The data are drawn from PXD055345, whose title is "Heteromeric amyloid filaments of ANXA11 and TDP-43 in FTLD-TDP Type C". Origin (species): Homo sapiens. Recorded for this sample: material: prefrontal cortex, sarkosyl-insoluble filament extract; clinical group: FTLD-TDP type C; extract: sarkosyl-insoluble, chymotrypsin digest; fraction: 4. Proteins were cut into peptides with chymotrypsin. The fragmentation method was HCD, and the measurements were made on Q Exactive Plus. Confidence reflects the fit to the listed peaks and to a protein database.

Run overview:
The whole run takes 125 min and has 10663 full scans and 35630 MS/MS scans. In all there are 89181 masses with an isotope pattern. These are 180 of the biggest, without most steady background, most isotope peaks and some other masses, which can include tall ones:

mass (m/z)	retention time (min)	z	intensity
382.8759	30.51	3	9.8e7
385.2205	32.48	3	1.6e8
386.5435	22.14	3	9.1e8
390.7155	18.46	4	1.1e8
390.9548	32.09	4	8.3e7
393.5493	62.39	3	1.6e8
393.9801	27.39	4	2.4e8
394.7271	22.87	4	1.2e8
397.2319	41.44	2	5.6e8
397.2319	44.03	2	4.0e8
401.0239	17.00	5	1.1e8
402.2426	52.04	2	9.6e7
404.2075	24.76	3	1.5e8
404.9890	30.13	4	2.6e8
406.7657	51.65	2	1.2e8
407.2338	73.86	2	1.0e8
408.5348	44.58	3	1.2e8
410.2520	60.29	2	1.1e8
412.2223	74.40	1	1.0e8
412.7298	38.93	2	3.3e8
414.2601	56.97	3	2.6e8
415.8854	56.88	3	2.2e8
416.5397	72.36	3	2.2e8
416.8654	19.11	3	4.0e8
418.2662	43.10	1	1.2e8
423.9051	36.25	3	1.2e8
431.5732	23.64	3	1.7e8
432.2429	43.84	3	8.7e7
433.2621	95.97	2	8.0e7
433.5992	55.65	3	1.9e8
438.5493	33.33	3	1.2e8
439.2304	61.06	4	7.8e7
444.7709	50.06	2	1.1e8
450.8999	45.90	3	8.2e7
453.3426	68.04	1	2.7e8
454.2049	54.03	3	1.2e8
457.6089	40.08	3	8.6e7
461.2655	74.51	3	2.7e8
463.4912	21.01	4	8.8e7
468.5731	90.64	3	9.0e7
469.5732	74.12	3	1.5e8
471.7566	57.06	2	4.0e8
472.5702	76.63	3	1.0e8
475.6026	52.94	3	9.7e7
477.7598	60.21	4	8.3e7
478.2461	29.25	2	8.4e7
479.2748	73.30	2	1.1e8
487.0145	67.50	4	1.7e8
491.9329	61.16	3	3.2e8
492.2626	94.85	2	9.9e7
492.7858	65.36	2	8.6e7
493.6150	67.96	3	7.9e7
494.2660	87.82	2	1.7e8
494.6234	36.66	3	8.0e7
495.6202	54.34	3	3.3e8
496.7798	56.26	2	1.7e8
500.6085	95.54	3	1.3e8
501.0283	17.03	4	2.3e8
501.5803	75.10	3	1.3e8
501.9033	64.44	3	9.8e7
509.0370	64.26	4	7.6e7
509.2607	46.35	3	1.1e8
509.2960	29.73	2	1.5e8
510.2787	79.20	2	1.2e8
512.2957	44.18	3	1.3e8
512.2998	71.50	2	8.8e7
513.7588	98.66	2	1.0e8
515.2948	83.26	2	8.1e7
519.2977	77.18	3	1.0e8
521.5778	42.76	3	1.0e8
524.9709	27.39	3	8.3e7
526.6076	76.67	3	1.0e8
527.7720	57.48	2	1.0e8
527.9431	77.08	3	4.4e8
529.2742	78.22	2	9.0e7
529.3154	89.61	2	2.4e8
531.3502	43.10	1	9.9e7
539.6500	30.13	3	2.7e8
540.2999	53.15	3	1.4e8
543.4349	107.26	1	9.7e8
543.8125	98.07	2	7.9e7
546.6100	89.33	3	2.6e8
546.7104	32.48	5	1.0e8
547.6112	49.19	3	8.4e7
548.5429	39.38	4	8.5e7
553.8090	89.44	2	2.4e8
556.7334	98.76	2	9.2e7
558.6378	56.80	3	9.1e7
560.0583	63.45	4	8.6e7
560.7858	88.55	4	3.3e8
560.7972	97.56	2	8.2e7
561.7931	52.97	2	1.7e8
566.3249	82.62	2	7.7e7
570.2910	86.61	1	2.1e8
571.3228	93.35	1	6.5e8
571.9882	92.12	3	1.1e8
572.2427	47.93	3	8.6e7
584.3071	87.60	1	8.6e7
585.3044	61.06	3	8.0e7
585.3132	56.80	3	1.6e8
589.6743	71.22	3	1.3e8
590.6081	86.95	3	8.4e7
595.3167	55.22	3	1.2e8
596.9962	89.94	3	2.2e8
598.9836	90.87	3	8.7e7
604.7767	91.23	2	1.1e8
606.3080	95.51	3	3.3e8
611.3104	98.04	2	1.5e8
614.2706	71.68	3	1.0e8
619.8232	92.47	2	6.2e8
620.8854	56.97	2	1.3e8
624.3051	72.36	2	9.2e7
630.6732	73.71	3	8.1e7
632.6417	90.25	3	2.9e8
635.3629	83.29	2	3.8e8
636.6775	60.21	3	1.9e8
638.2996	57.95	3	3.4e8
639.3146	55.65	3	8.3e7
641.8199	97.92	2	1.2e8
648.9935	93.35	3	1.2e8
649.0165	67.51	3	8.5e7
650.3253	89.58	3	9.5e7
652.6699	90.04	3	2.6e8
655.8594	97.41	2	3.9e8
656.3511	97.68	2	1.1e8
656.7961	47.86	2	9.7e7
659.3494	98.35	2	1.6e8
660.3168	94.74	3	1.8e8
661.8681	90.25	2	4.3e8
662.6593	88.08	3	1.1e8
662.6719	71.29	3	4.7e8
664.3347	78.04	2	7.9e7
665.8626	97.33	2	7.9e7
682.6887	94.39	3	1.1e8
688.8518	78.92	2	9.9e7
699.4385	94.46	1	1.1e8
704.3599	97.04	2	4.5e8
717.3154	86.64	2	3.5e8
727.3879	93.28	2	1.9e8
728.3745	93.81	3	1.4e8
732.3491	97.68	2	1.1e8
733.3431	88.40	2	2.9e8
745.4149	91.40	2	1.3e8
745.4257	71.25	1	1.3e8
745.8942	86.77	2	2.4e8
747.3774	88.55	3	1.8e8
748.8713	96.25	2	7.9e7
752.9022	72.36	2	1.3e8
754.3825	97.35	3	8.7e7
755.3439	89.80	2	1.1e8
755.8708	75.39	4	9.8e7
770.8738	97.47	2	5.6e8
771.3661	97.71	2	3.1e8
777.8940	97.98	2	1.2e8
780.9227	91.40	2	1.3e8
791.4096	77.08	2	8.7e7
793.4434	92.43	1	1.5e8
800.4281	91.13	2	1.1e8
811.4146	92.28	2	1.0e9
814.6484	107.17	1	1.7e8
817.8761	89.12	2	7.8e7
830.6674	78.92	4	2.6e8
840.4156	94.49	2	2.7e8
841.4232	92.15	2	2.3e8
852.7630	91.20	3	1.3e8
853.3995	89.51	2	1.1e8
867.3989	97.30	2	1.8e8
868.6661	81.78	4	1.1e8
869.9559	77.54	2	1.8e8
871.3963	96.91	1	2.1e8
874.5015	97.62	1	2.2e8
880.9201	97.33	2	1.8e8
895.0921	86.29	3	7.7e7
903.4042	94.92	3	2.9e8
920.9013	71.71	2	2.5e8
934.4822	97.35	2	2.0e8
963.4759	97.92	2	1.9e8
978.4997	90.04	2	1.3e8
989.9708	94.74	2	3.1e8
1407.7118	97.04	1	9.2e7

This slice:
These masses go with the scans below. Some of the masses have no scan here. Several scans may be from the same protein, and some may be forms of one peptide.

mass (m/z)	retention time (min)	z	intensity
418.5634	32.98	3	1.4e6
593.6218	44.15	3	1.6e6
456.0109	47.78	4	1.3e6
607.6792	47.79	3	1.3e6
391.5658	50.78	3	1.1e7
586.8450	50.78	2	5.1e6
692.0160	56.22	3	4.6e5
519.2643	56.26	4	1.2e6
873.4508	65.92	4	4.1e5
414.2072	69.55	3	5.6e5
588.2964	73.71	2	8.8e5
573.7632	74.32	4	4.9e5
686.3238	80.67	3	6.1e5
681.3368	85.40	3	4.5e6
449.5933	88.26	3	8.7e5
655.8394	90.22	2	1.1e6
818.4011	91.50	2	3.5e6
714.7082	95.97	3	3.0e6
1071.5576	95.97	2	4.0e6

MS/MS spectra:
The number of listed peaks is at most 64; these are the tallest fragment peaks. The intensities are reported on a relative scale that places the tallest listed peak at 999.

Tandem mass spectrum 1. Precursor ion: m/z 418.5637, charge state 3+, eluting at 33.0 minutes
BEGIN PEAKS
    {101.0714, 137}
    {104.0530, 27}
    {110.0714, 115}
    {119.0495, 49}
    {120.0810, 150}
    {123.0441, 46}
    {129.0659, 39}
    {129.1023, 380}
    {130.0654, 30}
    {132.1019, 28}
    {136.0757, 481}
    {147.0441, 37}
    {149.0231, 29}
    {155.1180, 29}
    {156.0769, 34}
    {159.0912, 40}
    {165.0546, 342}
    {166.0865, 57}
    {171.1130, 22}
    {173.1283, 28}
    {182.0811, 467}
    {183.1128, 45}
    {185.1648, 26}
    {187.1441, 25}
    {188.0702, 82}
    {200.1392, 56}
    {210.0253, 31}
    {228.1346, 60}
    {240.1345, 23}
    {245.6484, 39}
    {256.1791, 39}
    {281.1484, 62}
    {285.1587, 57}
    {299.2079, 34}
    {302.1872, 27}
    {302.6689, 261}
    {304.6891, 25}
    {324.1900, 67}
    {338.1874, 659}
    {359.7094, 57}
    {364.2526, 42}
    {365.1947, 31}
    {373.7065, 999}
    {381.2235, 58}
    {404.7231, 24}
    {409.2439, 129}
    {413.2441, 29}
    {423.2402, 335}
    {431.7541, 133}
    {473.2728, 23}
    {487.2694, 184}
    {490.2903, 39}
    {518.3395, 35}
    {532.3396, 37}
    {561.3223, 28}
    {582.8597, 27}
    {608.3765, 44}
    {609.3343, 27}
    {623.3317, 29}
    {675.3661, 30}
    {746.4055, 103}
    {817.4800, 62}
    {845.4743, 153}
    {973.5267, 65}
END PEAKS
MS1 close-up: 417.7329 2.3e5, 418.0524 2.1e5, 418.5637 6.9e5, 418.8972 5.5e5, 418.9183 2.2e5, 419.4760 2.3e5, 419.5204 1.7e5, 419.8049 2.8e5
Fragment ions: 182.0811 = y1 +Y, 281.1484 = y2 +V, 256.1791 = b2 +RV, 490.2903 = b4 +PH, 245.6484 = b4++, 302.6689 = b5++ +N, 675.3661 = b6 +A, 338.1874 = b6++, 746.4055 = b7 +A, 373.7065 = b7++, 845.4743 = b8 +V, 423.2402 = b8++, 973.5267 = b9 +Q, 487.2694 = b9++, 120.0810 = b2-NH3++, 365.1947 = b7-NH3++, 817.4800 = a8, 171.1130 = int AV, 200.1392 = int VQ-CO, 228.1346 = int VQ, 101.0714 = immonium Q, 110.0714 = immonium H, 136.0757 = immonium Y
ID: RVPHNAAVQVY
Confidence: 0.99

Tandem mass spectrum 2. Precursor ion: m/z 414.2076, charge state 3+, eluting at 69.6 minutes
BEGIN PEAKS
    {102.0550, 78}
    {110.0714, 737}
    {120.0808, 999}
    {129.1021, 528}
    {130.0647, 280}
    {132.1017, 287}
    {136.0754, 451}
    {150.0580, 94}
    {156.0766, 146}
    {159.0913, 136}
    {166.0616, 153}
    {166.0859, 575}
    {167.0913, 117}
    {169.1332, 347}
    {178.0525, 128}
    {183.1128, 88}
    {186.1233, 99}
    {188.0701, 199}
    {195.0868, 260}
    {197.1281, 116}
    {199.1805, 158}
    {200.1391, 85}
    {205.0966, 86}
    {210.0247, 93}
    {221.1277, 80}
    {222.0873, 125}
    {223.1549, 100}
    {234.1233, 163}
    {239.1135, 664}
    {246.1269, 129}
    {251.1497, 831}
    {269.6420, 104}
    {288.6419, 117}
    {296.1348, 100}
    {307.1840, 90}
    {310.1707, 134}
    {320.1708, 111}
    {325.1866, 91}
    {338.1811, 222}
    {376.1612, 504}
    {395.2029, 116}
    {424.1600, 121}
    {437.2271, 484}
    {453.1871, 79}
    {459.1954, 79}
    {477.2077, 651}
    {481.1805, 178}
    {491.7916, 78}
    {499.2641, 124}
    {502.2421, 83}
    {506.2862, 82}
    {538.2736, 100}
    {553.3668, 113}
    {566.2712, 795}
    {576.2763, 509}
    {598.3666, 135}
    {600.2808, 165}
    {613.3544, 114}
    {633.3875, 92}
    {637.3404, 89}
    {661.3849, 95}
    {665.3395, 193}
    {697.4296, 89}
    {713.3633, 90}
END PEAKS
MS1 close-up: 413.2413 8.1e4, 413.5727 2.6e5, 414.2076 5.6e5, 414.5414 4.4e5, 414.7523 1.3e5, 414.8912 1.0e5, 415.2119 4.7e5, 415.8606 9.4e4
Fragment ions: 376.1612 = y3 +HGY, 477.2077 = y4 +T, 576.2763 = y5 +V, 288.6419 = y5++, 251.1497 = b2 +LH, 437.2271 = b3 +W, 566.2712 = b4 +E, 665.3395 = b5 +V, 459.1954 = y4-H2O, 223.1549 = a2, 538.2736 = a4, 637.3404 = a5, 167.0913 = int HG-CO, 195.0868 = int HG, 239.1135 = int TH, 296.1348 = int THG, 320.1708 = int VTH-H2O, 338.1811 = int VTH, 395.2029 = int VTHG, 453.1871 = int HWE, 102.0550 = immonium E, 110.0714 = immonium H, 136.0754 = immonium Y, 159.0913 = immonium W
ID: LHWEVVTHGY
Confidence: 0.99

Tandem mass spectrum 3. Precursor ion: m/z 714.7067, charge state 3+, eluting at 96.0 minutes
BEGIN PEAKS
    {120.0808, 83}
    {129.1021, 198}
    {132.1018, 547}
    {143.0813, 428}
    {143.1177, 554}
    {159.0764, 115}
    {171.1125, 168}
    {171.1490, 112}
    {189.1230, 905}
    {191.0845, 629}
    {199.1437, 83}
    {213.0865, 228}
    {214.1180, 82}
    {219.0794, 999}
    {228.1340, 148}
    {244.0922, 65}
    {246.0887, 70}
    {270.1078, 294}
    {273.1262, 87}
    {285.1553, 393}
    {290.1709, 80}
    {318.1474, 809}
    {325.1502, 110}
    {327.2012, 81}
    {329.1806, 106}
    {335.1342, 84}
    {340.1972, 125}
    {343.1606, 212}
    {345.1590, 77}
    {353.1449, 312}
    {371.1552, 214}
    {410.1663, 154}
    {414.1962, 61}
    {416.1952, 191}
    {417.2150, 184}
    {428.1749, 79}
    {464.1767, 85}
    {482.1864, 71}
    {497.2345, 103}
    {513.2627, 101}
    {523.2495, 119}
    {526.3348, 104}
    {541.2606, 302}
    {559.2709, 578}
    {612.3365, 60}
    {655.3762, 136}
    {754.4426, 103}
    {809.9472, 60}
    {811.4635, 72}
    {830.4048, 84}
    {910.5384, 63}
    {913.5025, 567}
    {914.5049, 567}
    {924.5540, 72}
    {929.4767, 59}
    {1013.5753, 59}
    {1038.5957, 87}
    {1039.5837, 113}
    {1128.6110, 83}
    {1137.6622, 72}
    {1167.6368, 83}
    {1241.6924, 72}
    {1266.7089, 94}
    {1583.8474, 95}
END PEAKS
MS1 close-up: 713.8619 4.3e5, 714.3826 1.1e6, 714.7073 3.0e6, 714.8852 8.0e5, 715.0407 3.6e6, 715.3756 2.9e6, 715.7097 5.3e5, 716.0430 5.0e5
Fragment ions: 132.1018 = y1 +L, 189.1230 = y2 +G, 290.1709 = y3 +T, 559.2709 = y6 +PDG, 219.0794 = b2 +SM, 318.1474 = b3 +V, 417.2150 = b4 +V, 830.4048 = b8, 929.4767 = b9 +V, 1128.6110 = b11 +KA, 1241.6924 = b12 +L, 1583.8474 = b15 +NVE, 171.1125 = y2-H2O, 329.1806 = y4-H2O, 541.2606 = y6-H2O, 191.0845 = a2, 159.0764 = int GT, 171.1490 = int VV-CO, 199.1437 = int VV, 213.0865 = int PD, 214.1180 = int NV, 228.1340 = int VQ, 244.0922 = int QD, 270.1078 = int PDG, 327.2012 = int VVQ, 343.1606 = int VQD, 371.1552 = int PDGT, 414.1962 = int QDGI, 428.1749 = int PDGTG
ID: SMVVQDGIVKALNVEPDGTGL
Confidence: 0.99

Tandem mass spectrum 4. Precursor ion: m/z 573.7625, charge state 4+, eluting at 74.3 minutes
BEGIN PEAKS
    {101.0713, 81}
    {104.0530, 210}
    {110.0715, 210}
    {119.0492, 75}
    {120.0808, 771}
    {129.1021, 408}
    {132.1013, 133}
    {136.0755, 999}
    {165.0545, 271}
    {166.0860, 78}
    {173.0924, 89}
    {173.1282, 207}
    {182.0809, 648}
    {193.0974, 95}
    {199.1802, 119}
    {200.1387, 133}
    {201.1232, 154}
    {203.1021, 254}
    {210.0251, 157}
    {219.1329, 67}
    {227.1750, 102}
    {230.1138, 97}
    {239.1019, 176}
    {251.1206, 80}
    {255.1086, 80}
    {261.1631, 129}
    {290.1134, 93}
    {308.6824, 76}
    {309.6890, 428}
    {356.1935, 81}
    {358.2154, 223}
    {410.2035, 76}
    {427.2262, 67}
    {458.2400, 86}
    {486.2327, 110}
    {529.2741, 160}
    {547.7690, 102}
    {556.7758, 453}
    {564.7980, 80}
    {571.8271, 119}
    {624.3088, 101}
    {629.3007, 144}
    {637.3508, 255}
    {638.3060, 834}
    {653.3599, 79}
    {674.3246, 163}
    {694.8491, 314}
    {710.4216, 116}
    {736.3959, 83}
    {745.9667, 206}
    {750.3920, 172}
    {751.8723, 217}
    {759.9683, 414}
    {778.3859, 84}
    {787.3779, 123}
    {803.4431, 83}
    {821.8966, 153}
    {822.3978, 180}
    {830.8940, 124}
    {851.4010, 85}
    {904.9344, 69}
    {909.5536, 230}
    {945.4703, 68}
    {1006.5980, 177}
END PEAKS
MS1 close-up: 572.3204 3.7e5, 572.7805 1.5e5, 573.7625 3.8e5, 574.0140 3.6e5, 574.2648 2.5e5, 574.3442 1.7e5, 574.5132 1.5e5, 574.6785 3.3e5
Fragment ions: 182.0809 = y1 +Y, 239.1019 = y2 +G, 556.7758 = b10++, 638.3060 = b11++ +Y, 694.8491 = b12++ +I, 751.8723 = b13++ +N, 750.3920 = b7-H2O, 547.7690 = b10-H2O++, 629.3007 = b11-H2O++, 778.3859 = b14-H2O++, 821.8966 = b15-H2O++, 822.3978 = b15-NH3++, 230.1138 = int TQ, 101.0713 = immonium Q, 104.0530 = immonium M, 110.0715 = immonium H, 120.0808 = immonium F, 136.0755 = immonium Y
ID: TKRSGHTQTDYINASFMDGY
Confidence: 0.90

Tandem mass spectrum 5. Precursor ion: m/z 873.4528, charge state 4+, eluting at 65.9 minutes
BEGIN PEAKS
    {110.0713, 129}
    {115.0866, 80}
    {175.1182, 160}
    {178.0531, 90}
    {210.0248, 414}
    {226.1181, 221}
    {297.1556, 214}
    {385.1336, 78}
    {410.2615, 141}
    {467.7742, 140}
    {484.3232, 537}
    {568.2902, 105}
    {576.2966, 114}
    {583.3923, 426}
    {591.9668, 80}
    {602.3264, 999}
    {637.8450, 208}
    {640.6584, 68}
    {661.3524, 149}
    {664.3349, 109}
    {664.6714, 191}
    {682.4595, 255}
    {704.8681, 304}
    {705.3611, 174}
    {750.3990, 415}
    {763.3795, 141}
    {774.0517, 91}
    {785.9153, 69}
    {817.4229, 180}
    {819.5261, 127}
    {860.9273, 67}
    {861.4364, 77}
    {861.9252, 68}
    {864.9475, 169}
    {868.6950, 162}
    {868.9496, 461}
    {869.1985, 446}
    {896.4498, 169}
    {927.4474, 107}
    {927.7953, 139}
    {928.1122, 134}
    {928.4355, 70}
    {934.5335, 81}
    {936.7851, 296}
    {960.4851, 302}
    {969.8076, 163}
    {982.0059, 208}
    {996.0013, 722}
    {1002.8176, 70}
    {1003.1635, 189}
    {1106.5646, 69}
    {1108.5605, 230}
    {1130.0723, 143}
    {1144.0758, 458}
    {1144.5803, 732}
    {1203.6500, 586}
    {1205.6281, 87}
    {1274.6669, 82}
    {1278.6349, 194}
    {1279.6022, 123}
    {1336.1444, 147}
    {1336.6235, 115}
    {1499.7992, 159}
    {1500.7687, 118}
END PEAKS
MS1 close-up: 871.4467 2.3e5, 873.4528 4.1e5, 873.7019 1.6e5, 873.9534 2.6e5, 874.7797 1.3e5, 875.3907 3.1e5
Fragment ions: 175.1182 = y1 +R, 484.3232 = y4 +PVL, 583.3923 = y5 +V, 682.4595 = y6 +V, 819.5261 = y7 +H, 410.2615 = y7++, 934.5335 = y8 +N[+0.9840], 467.7742 = y8++, 1203.6500 = y11 +PGD, 602.3264 = y11++, 1274.6669 = y12 +A, 637.8450 = y12++, 1499.7992 = y14 +PQ, 750.3990 = y14++, 785.9153 = y15++ +A, 576.2966 = b12++, 661.3524 = b14++ +GI, 704.8681 = b15++ +S, 817.4229 = b17++ +PQ, 860.9273 = b18++ +S, 896.4498 = b19++ +A, 960.4851 = b20++ +Q, 640.6584 = b20+++, 996.0013 = b21++ +A, 664.3349 = b21+++, 1108.5605 = b23++ +PQ, 1144.0758 = b24++ +A, 1278.6349 = b27++ +PGD, 1336.1444 = b28++ +N[+0.9840], 936.7851 = b29+++ +H, 969.8076 = b30+++ +V, 1002.8176 = b31+++ +V, 868.6950 = parent-H2O++++, 868.9496 = parent-NH3++++, 226.1181 = int PQ, 297.1556 = int QAP, 385.1336 = int PGDN[+0.9840], 110.0713 = immonium H, 664.6714 = b21+++ 13C, 861.4364 = b18++ 13C, 869.1985 = parent-NH3++++ 13C, 1144.5803 = b24++ 13C
ID: GRRVASGPSPGEGISPQSAQAPQAPGDN[+0.9840]HVVPVLR at M+1
Confidence: 0.90

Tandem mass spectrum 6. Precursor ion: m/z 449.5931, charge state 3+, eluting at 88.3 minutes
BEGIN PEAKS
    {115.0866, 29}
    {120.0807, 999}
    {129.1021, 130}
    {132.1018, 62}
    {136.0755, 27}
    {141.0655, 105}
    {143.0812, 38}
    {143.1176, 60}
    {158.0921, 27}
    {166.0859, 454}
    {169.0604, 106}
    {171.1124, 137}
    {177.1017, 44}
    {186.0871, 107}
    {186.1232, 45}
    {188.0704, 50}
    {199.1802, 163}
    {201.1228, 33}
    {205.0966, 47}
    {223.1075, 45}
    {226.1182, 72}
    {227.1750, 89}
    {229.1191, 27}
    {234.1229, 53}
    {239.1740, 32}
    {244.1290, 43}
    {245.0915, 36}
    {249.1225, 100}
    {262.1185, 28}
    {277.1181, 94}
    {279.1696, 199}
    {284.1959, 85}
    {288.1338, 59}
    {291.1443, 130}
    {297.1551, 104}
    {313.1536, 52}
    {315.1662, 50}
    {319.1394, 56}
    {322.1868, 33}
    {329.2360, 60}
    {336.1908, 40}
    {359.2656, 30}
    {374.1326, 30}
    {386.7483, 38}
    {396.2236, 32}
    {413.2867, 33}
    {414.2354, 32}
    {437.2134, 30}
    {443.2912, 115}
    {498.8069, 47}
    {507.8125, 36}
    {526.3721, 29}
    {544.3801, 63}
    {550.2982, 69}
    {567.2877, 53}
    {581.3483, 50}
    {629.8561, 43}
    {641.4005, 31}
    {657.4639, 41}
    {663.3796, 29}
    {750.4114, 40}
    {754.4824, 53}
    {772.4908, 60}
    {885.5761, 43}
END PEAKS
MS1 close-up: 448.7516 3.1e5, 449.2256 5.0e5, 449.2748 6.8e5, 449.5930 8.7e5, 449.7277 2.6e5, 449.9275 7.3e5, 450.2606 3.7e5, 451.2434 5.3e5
Fragment ions: 132.1018 = y1 +L, 359.2656 = y3 +KV, 544.3801 = y5 +GK, 657.4639 = y6 +L, 329.2360 = y6++, 772.4908 = y7 +D, 386.7483 = y7++, 885.5761 = y8 +L, 443.2912 = y8++, 507.8125 = y9++ +E, 581.3483 = y10++ +F, 186.0871 = b2 +AN, 754.4824 = y7-H2O, 498.8069 = y9-H2O++, 629.8561 = y11-NH3++, 169.0604 = b2-NH3, 158.0921 = a2, 413.2867 = int GKKV, 414.2354 = int DLGK, 120.0807 = immonium F
ID: ANFELDLGKKVL
Confidence: 0.99

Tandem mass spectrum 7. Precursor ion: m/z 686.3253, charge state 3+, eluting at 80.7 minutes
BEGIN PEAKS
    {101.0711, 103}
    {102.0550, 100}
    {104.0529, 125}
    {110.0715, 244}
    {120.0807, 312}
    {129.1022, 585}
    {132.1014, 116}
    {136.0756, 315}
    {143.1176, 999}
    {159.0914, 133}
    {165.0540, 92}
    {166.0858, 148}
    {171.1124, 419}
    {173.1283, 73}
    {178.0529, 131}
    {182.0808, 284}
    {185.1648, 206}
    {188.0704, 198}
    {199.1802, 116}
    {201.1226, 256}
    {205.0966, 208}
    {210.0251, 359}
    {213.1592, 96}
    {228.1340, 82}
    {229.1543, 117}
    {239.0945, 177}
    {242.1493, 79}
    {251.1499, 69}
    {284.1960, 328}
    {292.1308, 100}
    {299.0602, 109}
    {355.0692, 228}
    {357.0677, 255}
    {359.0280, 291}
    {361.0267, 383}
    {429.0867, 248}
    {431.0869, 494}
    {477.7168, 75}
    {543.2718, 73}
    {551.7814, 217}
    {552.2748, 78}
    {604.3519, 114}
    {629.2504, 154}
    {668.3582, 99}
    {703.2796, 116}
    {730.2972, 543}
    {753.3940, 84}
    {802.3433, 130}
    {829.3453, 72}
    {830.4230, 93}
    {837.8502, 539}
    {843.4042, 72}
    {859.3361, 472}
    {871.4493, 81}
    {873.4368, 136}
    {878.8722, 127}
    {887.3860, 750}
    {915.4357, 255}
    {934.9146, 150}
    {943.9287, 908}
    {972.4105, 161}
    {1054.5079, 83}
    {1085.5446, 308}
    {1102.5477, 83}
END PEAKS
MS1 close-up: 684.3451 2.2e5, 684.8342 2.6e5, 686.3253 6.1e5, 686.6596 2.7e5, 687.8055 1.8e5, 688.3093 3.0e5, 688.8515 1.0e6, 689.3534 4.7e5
Fragment ions: 182.0808 = y1 +Y, 629.2504 = y4 +C[+57.0215]RM, 730.2972 = y5 +T, 859.3361 = y6 +E, 837.8502 = y13++, 887.3860 = y14++ +V, 943.9287 = y15++ +L, 171.1124 = b2 +GI, 284.1960 = b3 +L, 1085.5446 = b10, 543.2718 = b10++, 829.3453 = y13-NH3++, 878.8722 = y14-NH3++, 934.9146 = y15-H2O++, 143.1176 = a2, 185.1648 = int LV-CO, 213.1592 = int LV, 102.0550 = immonium E, 104.0529 = immonium M, 136.0756 = immonium Y
ID: GILVVRGDC[+57.0215]DLETC[+57.0215]RMY
Confidence: 0.99

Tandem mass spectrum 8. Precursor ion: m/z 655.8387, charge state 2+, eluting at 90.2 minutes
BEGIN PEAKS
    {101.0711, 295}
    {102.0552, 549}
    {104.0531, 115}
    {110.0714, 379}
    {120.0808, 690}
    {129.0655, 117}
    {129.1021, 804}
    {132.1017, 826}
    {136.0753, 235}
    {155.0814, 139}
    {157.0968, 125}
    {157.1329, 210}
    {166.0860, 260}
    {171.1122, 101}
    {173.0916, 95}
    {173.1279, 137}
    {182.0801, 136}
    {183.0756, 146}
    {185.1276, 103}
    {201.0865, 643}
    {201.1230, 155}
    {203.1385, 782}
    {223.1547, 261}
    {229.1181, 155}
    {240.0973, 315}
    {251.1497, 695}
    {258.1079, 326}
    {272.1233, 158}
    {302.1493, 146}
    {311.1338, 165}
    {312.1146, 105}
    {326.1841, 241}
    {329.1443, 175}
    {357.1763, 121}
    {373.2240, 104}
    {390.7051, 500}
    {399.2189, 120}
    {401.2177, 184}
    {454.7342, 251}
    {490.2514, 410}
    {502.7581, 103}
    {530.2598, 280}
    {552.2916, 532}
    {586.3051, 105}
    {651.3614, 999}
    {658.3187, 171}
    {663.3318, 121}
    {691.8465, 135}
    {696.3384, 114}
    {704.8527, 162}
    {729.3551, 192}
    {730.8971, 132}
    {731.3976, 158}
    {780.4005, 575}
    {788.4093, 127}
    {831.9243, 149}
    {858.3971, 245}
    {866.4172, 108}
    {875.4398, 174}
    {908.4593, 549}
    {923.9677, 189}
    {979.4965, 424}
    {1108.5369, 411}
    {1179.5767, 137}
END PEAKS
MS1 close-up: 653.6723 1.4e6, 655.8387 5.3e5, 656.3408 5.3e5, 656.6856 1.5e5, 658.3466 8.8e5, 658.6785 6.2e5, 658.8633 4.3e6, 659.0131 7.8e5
Fragment ions: 132.1017 = y1 +L, 203.1385 = y2 +A, 251.1497 = b2 +HL, 552.2916 = b5 +PGF, 651.3614 = b6 +V, 326.1841 = b6++, 780.4005 = b7 +E, 390.7051 = b7++, 908.4593 = b8 +Q, 454.7342 = b8++, 979.4965 = b9 +A, 490.2514 = b9++, 1108.5369 = b10 +E, 1179.5767 = b11 +A, 185.1276 = y2-H2O, 223.1547 = a2, 155.0814 = int PG, 173.0916 = int AE-CO, 183.0756 = int AE-H2O, 201.0865 = int AE, 201.1230 = int VE-CO, 229.1181 = int VE, 240.0973 = int EQ-H2O, 258.1079 = int EQ, 272.1233 = int AEA, 302.1493 = int PGF, 311.1338 = int EQA-H2O, 329.1443 = int EQA, 357.1763 = int VEQ, 401.2177 = int PGFV, 530.2598 = int PGFVE, 658.3187 = int PGFVEQ, 101.0711 = immonium Q, 102.0552 = immonium E, 110.0714 = immonium H, 120.0808 = immonium F
ID: HLPGFVEQAEAL
Confidence: 0.99

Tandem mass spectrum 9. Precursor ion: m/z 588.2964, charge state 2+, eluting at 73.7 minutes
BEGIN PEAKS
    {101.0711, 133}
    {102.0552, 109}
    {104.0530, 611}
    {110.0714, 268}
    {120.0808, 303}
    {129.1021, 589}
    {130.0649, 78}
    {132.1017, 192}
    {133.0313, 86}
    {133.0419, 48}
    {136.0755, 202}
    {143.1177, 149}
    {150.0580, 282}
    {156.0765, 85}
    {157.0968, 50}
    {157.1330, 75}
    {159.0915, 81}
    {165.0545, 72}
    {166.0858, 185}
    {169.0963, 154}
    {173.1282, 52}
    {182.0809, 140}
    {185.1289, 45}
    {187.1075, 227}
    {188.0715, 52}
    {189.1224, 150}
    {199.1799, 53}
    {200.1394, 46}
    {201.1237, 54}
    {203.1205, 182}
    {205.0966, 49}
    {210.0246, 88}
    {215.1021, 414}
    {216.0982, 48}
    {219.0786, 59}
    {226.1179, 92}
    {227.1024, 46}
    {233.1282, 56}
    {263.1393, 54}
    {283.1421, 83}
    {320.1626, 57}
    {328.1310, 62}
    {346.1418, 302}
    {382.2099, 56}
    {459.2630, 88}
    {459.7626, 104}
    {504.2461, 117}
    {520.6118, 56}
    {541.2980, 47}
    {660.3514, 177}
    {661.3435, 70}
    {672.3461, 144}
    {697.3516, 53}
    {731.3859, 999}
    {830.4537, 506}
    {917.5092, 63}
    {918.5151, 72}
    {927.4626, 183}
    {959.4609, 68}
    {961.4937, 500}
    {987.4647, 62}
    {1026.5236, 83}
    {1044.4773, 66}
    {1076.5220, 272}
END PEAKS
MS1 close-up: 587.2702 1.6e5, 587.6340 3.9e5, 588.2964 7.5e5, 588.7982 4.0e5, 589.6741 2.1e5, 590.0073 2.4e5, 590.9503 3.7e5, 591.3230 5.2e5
Fragment ions: 132.1017 = y1 +L, 189.1224 = y2 +G, 320.1626 = y3 +M, 504.2461 = y5 +PS, 660.3514 = y6 +R, 731.3859 = y7 +A, 830.4537 = y8 +V, 961.4937 = y9 +M, 1076.5220 = y10 +D, 215.1021 = b2 +VD, 346.1418 = b3 +M, 672.3461 = b6 +VAR, 987.4647 = b9 +PSM, 328.1310 = b3-H2O, 187.1075 = a2, 219.0786 = int SM, 104.0530 = immonium M
ID: VDMVARPSMGL
Confidence: 0.99

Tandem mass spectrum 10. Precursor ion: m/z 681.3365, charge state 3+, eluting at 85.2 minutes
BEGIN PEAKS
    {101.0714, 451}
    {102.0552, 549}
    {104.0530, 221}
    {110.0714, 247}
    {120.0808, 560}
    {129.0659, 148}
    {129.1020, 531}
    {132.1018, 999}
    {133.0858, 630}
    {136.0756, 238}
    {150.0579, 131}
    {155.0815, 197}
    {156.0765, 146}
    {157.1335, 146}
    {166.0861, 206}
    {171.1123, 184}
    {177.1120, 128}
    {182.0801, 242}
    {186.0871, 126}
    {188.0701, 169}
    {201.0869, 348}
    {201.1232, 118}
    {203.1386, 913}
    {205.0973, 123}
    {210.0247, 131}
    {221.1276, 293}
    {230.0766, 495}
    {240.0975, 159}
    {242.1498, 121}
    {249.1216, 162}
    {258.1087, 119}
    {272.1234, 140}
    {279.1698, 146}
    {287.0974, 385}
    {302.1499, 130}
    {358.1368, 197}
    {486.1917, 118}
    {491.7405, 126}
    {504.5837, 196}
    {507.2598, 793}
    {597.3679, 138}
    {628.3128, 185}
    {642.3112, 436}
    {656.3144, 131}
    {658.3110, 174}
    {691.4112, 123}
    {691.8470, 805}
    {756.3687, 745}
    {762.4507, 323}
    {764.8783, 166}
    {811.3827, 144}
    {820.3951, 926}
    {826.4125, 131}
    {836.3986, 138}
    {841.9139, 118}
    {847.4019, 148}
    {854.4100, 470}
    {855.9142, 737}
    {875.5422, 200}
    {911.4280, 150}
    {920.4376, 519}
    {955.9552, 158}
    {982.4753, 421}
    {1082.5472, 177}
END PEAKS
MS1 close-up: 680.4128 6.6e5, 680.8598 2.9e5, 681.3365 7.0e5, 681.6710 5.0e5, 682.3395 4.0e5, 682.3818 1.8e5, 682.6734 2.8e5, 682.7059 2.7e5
Relative to scan 8, this peptide measures about 731.32 Da heavier. Recurring here: that scan's y1 and y2. Moved by the same mass, divided by the ion's charge: that scan's b2 to 982.4753 (b9 here), b6++ to 691.8470 (b13++ here), b7++ to 756.3687 (b14++ here), b8++ to 820.3951 (b15++ here), b9++ to 855.9142 (b16++ here).
Fragment ions: 132.1018 = y1 +L, 203.1386 = y2 +A, 982.4753 = b9, 491.7405 = b9++, 642.3112 = b12++ +PGF, 691.8470 = b13++ +V, 756.3687 = b14++ +E, 820.3951 = b15++ +Q, 855.9142 = b16++ +A, 920.4376 = b17++ +E, 955.9552 = b18++ +A, 847.4019 = b16-NH3++, 911.4280 = b17-H2O++, 171.1123 = a2, 155.0815 = int PG, 201.0869 = int AE, 205.0973 = int GF, 240.0975 = int EQ-H2O, 258.1087 = int EQ, 272.1234 = int AEA, 302.1499 = int PGF, 101.0714 = immonium Q, 102.0552 = immonium E, 110.0714 = immonium H, 120.0808 = immonium F
ID: TPGC[+57.0215]SKTHLPGFVEQAEAL
Confidence: 0.90

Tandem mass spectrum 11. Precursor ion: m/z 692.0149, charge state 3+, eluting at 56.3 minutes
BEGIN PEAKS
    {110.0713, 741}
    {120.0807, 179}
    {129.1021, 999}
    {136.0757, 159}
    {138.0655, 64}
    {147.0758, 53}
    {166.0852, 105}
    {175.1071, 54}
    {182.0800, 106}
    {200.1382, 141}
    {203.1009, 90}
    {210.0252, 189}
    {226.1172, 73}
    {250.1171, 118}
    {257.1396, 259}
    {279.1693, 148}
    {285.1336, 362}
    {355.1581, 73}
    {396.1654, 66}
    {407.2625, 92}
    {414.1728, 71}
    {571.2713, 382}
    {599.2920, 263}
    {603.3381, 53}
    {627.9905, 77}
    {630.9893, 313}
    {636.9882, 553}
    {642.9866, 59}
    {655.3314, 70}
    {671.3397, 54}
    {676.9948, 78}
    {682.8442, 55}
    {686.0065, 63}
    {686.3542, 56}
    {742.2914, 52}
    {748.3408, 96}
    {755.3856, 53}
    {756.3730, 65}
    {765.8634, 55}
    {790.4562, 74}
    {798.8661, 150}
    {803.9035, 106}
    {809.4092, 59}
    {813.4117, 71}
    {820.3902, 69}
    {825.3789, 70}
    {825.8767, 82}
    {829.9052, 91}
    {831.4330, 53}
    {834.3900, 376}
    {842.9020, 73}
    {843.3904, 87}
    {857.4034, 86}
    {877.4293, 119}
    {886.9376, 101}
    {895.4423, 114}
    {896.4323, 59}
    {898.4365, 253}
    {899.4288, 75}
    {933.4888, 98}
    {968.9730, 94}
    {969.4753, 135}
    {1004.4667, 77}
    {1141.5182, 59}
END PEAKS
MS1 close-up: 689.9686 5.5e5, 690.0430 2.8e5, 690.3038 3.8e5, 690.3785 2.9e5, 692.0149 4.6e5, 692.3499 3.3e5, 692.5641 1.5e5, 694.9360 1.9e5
Fragment ions: 166.0852 = y1 +F, 279.1693 = y2 +L, 407.2625 = y3 +K, 933.4888 = y8, 895.4423 = y15++, 968.9730 = y16++ +F, 285.1336 = b2 +HF, 414.1728 = b3 +E, 1141.5182 = b9, 571.2713 = b9++, 748.3408 = b12++ +PQE, 798.8661 = b13++ +T, 834.3900 = b14++ +A, 898.4365 = b15++ +K, 886.9376 = y15-NH3++, 396.1654 = b3-H2O, 825.3789 = b14-H2O++, 825.8767 = b14-NH3++, 257.1396 = a2, 686.0065 = parent-H2O+++, 686.3542 = parent-NH3+++, 200.1382 = int AK, 226.1172 = int PQ, 355.1581 = int PQE, 655.3314 = int PQETAK, 110.0713 = immonium H, 120.0807 = immonium F, 969.4753 = y16++ 13C
ID: HFEVNDRKDPQETAKLF
Confidence: 0.99

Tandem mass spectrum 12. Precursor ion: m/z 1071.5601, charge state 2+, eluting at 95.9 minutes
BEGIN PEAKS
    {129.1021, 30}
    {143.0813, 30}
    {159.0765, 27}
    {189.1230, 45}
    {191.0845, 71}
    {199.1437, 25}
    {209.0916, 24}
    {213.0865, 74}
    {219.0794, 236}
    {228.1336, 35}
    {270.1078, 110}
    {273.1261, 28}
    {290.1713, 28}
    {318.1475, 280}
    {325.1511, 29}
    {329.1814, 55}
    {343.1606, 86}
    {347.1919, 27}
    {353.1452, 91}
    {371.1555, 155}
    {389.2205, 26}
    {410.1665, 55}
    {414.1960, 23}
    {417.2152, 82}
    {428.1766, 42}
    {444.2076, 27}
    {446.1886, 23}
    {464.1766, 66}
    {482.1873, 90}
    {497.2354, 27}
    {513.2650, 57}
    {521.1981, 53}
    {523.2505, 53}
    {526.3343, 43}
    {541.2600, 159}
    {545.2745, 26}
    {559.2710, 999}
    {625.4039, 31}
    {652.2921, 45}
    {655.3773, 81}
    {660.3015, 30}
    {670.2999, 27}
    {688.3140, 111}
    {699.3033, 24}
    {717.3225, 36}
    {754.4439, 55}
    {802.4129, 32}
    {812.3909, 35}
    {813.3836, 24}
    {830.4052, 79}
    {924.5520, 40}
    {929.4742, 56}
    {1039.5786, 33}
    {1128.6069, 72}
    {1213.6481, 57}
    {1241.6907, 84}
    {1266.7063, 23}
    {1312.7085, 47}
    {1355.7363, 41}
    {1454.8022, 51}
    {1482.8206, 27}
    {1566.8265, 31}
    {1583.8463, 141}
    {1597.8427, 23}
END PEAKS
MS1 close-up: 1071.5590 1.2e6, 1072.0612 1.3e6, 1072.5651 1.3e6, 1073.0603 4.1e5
The same neutral mass as scan 3, at another charge and at about the same time. The peaks in common include scan 3's b8, b9, b11, b12, b15, y2, y3 and y6.
Fragment ions: 189.1230 = y2 +GL, 290.1713 = y3 +T, 347.1919 = y4 +G, 559.2710 = y6 +PD, 688.3140 = y7 +E, 1213.6481 = y12, 1312.7085 = y13 +V, 1482.8206 = y15 +GI, 1597.8427 = y16 +D, 219.0794 = b2 +SM, 318.1475 = b3 +V, 417.2152 = b4 +V, 545.2745 = b5 +Q, 660.3015 = b6 +D, 717.3225 = b7 +G, 830.4052 = b8 +I, 929.4742 = b9 +V, 1128.6069 = b11 +KA, 1241.6907 = b12 +L, 1355.7363 = b13 +N, 1454.8022 = b14 +V, 1583.8463 = b15 +E, 329.1814 = y4-H2O, 444.2076 = y5-H2O, 541.2600 = y6-H2O, 670.2999 = y7-H2O, 812.3909 = b8-H2O, 813.3836 = b8-NH3, 1566.8265 = b15-NH3, 191.0845 = a2, 389.2205 = a4, 802.4129 = a8, 159.0765 = int GT, 199.1437 = int VV, 213.0865 = int PD, 228.1336 = int VQ, 270.1078 = int PDG, 343.1606 = int VQD, 371.1555 = int PDGT, 414.1960 = int QDGI, 428.1766 = int PDGTG
ID: SMVVQDGIVKALNVEPDGTGL
Confidence: 0.99

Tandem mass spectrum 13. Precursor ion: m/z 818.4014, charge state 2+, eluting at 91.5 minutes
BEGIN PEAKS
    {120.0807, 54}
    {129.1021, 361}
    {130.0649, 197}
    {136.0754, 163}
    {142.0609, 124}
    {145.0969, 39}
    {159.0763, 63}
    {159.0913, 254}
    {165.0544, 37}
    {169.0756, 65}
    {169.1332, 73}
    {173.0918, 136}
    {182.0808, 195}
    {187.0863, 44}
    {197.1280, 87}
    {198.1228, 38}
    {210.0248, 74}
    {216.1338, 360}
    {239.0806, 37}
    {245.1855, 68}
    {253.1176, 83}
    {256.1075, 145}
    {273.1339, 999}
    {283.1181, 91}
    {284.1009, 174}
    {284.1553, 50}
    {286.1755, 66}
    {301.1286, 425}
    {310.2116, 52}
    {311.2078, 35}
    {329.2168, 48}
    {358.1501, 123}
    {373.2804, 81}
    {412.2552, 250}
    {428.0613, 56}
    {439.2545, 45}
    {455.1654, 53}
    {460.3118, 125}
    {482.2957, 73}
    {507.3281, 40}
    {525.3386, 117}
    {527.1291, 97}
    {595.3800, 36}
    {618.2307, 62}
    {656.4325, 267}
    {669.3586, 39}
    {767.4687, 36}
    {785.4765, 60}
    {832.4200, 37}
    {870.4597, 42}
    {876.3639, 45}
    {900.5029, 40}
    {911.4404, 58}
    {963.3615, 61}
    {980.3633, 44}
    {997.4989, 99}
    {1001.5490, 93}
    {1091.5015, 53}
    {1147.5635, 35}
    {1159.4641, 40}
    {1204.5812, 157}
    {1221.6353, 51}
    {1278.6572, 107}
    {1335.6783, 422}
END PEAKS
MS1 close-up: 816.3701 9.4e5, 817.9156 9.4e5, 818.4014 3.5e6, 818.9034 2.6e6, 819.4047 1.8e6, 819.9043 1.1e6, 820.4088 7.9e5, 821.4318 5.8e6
Fragment ions: 245.1855 = y2 +IL, 373.2804 = y3 +K, 460.3118 = y4 +S, 656.4325 = y6 +PV, 785.4765 = y7 +E, 900.5029 = y8 +D, 1001.5490 = y9 +T, 1221.6353 = y11 +GY, 1278.6572 = y12 +G, 1335.6783 = y13 +G, 301.1286 = b2 +NW, 358.1501 = b3 +G, 767.4687 = y7-H2O, 283.1181 = b2-H2O, 284.1009 = b2-NH3, 455.1654 = b5-NH3, 618.2307 = b6-NH3, 1159.4641 = b11-NH3, 273.1339 = a2, 169.1332 = int PV-CO, 197.1280 = int PV, 198.1228 = int SK-H2O, 216.1338 = int SK, 311.2078 = int SKI-H2O, 329.2168 = int SKI, 412.2552 = int PVSK, 525.3386 = int PVSKI, 136.0754 = immonium Y, 159.0913 = immonium W
ID: NWGGGYTDEPVSKIL
Confidence: 0.99

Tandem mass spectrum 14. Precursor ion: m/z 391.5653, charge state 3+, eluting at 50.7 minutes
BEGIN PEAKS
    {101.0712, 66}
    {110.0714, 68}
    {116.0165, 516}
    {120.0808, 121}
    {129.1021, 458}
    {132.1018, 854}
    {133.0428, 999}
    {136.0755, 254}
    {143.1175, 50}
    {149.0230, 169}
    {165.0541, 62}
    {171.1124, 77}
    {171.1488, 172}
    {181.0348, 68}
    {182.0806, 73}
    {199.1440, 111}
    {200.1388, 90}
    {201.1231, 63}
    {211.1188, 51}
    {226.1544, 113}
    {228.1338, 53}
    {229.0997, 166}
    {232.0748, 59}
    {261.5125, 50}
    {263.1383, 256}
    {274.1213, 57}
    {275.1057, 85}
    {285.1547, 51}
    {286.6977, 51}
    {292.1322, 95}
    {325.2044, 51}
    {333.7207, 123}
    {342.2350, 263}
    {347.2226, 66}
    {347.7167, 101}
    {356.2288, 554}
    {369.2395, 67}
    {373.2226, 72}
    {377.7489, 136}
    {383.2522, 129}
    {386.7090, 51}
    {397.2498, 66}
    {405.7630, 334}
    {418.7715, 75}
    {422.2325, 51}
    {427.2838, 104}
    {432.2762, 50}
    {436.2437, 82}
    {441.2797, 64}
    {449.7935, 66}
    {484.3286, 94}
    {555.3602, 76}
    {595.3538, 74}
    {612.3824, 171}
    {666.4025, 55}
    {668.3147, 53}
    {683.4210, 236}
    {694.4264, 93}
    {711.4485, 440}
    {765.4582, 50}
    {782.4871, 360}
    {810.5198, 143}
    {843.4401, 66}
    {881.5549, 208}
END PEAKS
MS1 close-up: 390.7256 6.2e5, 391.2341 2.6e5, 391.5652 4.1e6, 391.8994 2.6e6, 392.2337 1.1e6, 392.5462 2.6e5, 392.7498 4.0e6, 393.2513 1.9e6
Fragment ions: 132.1018 = y1 +L, 292.1322 = y2 +C[+57.0215], 200.1388 = b2 +KA, 484.3286 = b5 +KGV, 612.3824 = b6 +Q, 711.4485 = b7 +V, 356.2288 = b7++, 810.5198 = b8 +V, 405.7630 = b8++, 881.5549 = b9 +A, 441.2797 = b9++, 274.1213 = y2-H2O, 595.3538 = b6-NH3, 694.4264 = b7-NH3, 347.2226 = b7-H2O++, 347.7167 = b7-NH3++, 397.2498 = b8-NH3++, 432.2762 = b9-H2O++, 285.1547 = int GVQ, 101.0712 = immonium Q, 133.0428 = immonium C(cam)
ID: KAKGVQVVAC[+57.0215]L
Confidence: 0.99

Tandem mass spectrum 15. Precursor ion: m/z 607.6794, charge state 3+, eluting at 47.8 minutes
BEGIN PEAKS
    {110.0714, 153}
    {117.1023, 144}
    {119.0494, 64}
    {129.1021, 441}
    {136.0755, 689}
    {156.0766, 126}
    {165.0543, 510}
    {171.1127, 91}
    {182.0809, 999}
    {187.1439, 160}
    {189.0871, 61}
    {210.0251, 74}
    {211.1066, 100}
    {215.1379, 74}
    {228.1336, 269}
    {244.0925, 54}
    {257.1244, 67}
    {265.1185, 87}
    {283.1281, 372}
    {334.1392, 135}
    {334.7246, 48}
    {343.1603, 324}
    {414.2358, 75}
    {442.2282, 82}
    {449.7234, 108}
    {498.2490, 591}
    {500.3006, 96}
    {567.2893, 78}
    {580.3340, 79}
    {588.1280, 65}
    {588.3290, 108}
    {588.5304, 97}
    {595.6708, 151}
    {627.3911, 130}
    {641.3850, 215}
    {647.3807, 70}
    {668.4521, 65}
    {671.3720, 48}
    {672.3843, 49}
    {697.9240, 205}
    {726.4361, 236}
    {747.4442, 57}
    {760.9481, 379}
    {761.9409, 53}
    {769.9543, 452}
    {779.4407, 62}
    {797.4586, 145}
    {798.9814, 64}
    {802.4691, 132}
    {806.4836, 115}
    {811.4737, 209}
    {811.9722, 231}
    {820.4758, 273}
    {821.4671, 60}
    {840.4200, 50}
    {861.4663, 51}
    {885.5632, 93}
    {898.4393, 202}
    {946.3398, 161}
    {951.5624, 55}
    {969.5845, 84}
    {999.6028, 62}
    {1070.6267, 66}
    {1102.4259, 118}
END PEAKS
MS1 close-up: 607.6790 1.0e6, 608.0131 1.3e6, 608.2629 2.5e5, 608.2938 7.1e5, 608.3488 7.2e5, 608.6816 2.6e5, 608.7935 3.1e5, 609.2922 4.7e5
Fragment ions: 182.0809 = y1 +Y, 283.1281 = y2 +T, 228.1336 = b2 +VQ, 343.1603 = b3 +D, 442.2282 = b4 +V, 671.3720 = b6 +KT, 641.3850 = b12++, 697.9240 = b13++ +I, 726.4361 = b14++ +G, 769.9543 = b15++ +S, 820.4758 = b16++ +T, 265.1185 = y2-H2O, 211.1066 = b2-NH3, 760.9481 = b15-H2O++, 811.4737 = b16-H2O++, 414.2358 = a4, 171.1127 = int AV, 189.0871 = int ST, 244.0925 = int QD, 136.0755 = immonium Y, 811.9722 = b16-H2O++ 13C
ID: VQDVKTGKVRAVIGSTY
Confidence: 0.99

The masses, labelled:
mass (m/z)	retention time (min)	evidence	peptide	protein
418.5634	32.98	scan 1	RVPHNAAVQVY	MVP
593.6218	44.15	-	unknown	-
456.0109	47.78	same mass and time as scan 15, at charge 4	VQDVKTGKVRAVIGSTY	MVP
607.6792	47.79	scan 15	VQDVKTGKVRAVIGSTY	MVP
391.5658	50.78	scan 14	KAKGVQVVAC[+57.0215]L	PRDX5
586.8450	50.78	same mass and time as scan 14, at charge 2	KAKGVQVVAC[+57.0215]L	PRDX5
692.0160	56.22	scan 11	HFEVNDRKDPQETAKLF	MVP
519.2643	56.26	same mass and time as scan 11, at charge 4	HFEVNDRKDPQETAKLF	MVP
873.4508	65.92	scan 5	GRRVASGPSPGEGISPQSAQAPQAPGDN[+0.9840]HVVPVLR at M+1	MVP
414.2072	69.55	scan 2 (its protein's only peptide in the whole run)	LHWEVVTHGY	PSMF1 (rests on one peptide)
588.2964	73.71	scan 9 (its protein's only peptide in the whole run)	VDMVARPSMGL	SLC16A1 (rests on one peptide)
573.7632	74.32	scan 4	TKRSGHTQTDYINASFMDGY	PTPN9
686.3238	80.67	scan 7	GILVVRGDC[+57.0215]DLETC[+57.0215]RMY	DGKI
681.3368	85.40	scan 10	TPGC[+57.0215]SKTHLPGFVEQAEAL	PRDX5
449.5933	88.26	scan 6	ANFELDLGKKVL	PTPN9
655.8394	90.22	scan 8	HLPGFVEQAEAL	PRDX5
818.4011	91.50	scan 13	NWGGGYTDEPVSKIL	DGKI (or a close relative)
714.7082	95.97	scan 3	SMVVQDGIVKALNVEPDGTGL	PRDX5
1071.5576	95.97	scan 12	SMVVQDGIVKALNVEPDGTGL	PRDX5

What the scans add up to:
- Scans 1, 5, 11 and 15: 4 peptides of Major vault protein (MVP, Q14764). These scans cover residues 390-406, 461-471, 546-562 and 859-893 of its 893 residues.
- Scans 3, 8, 10, 12 and 14: 4 peptides of Peroxiredoxin-5, mitochondrial (PRDX5, P30044). These scans cover residues 97-126 and 182-202 of its 214 residues.
- Scans 4 and 6: 2 peptides of Tyrosine-protein phosphatase non-receptor type 9 (PTPN9, P43378). These scans cover residues 161-172 and 347-366 of its 593 residues.
- Scans 7 and 13: 2 peptides of Diacylglycerol kinase iota (DGKI, O75912). These scans cover residues 472-486 and 754-770 of its 1057 residues. 1 of the peptides could also come from a close relative.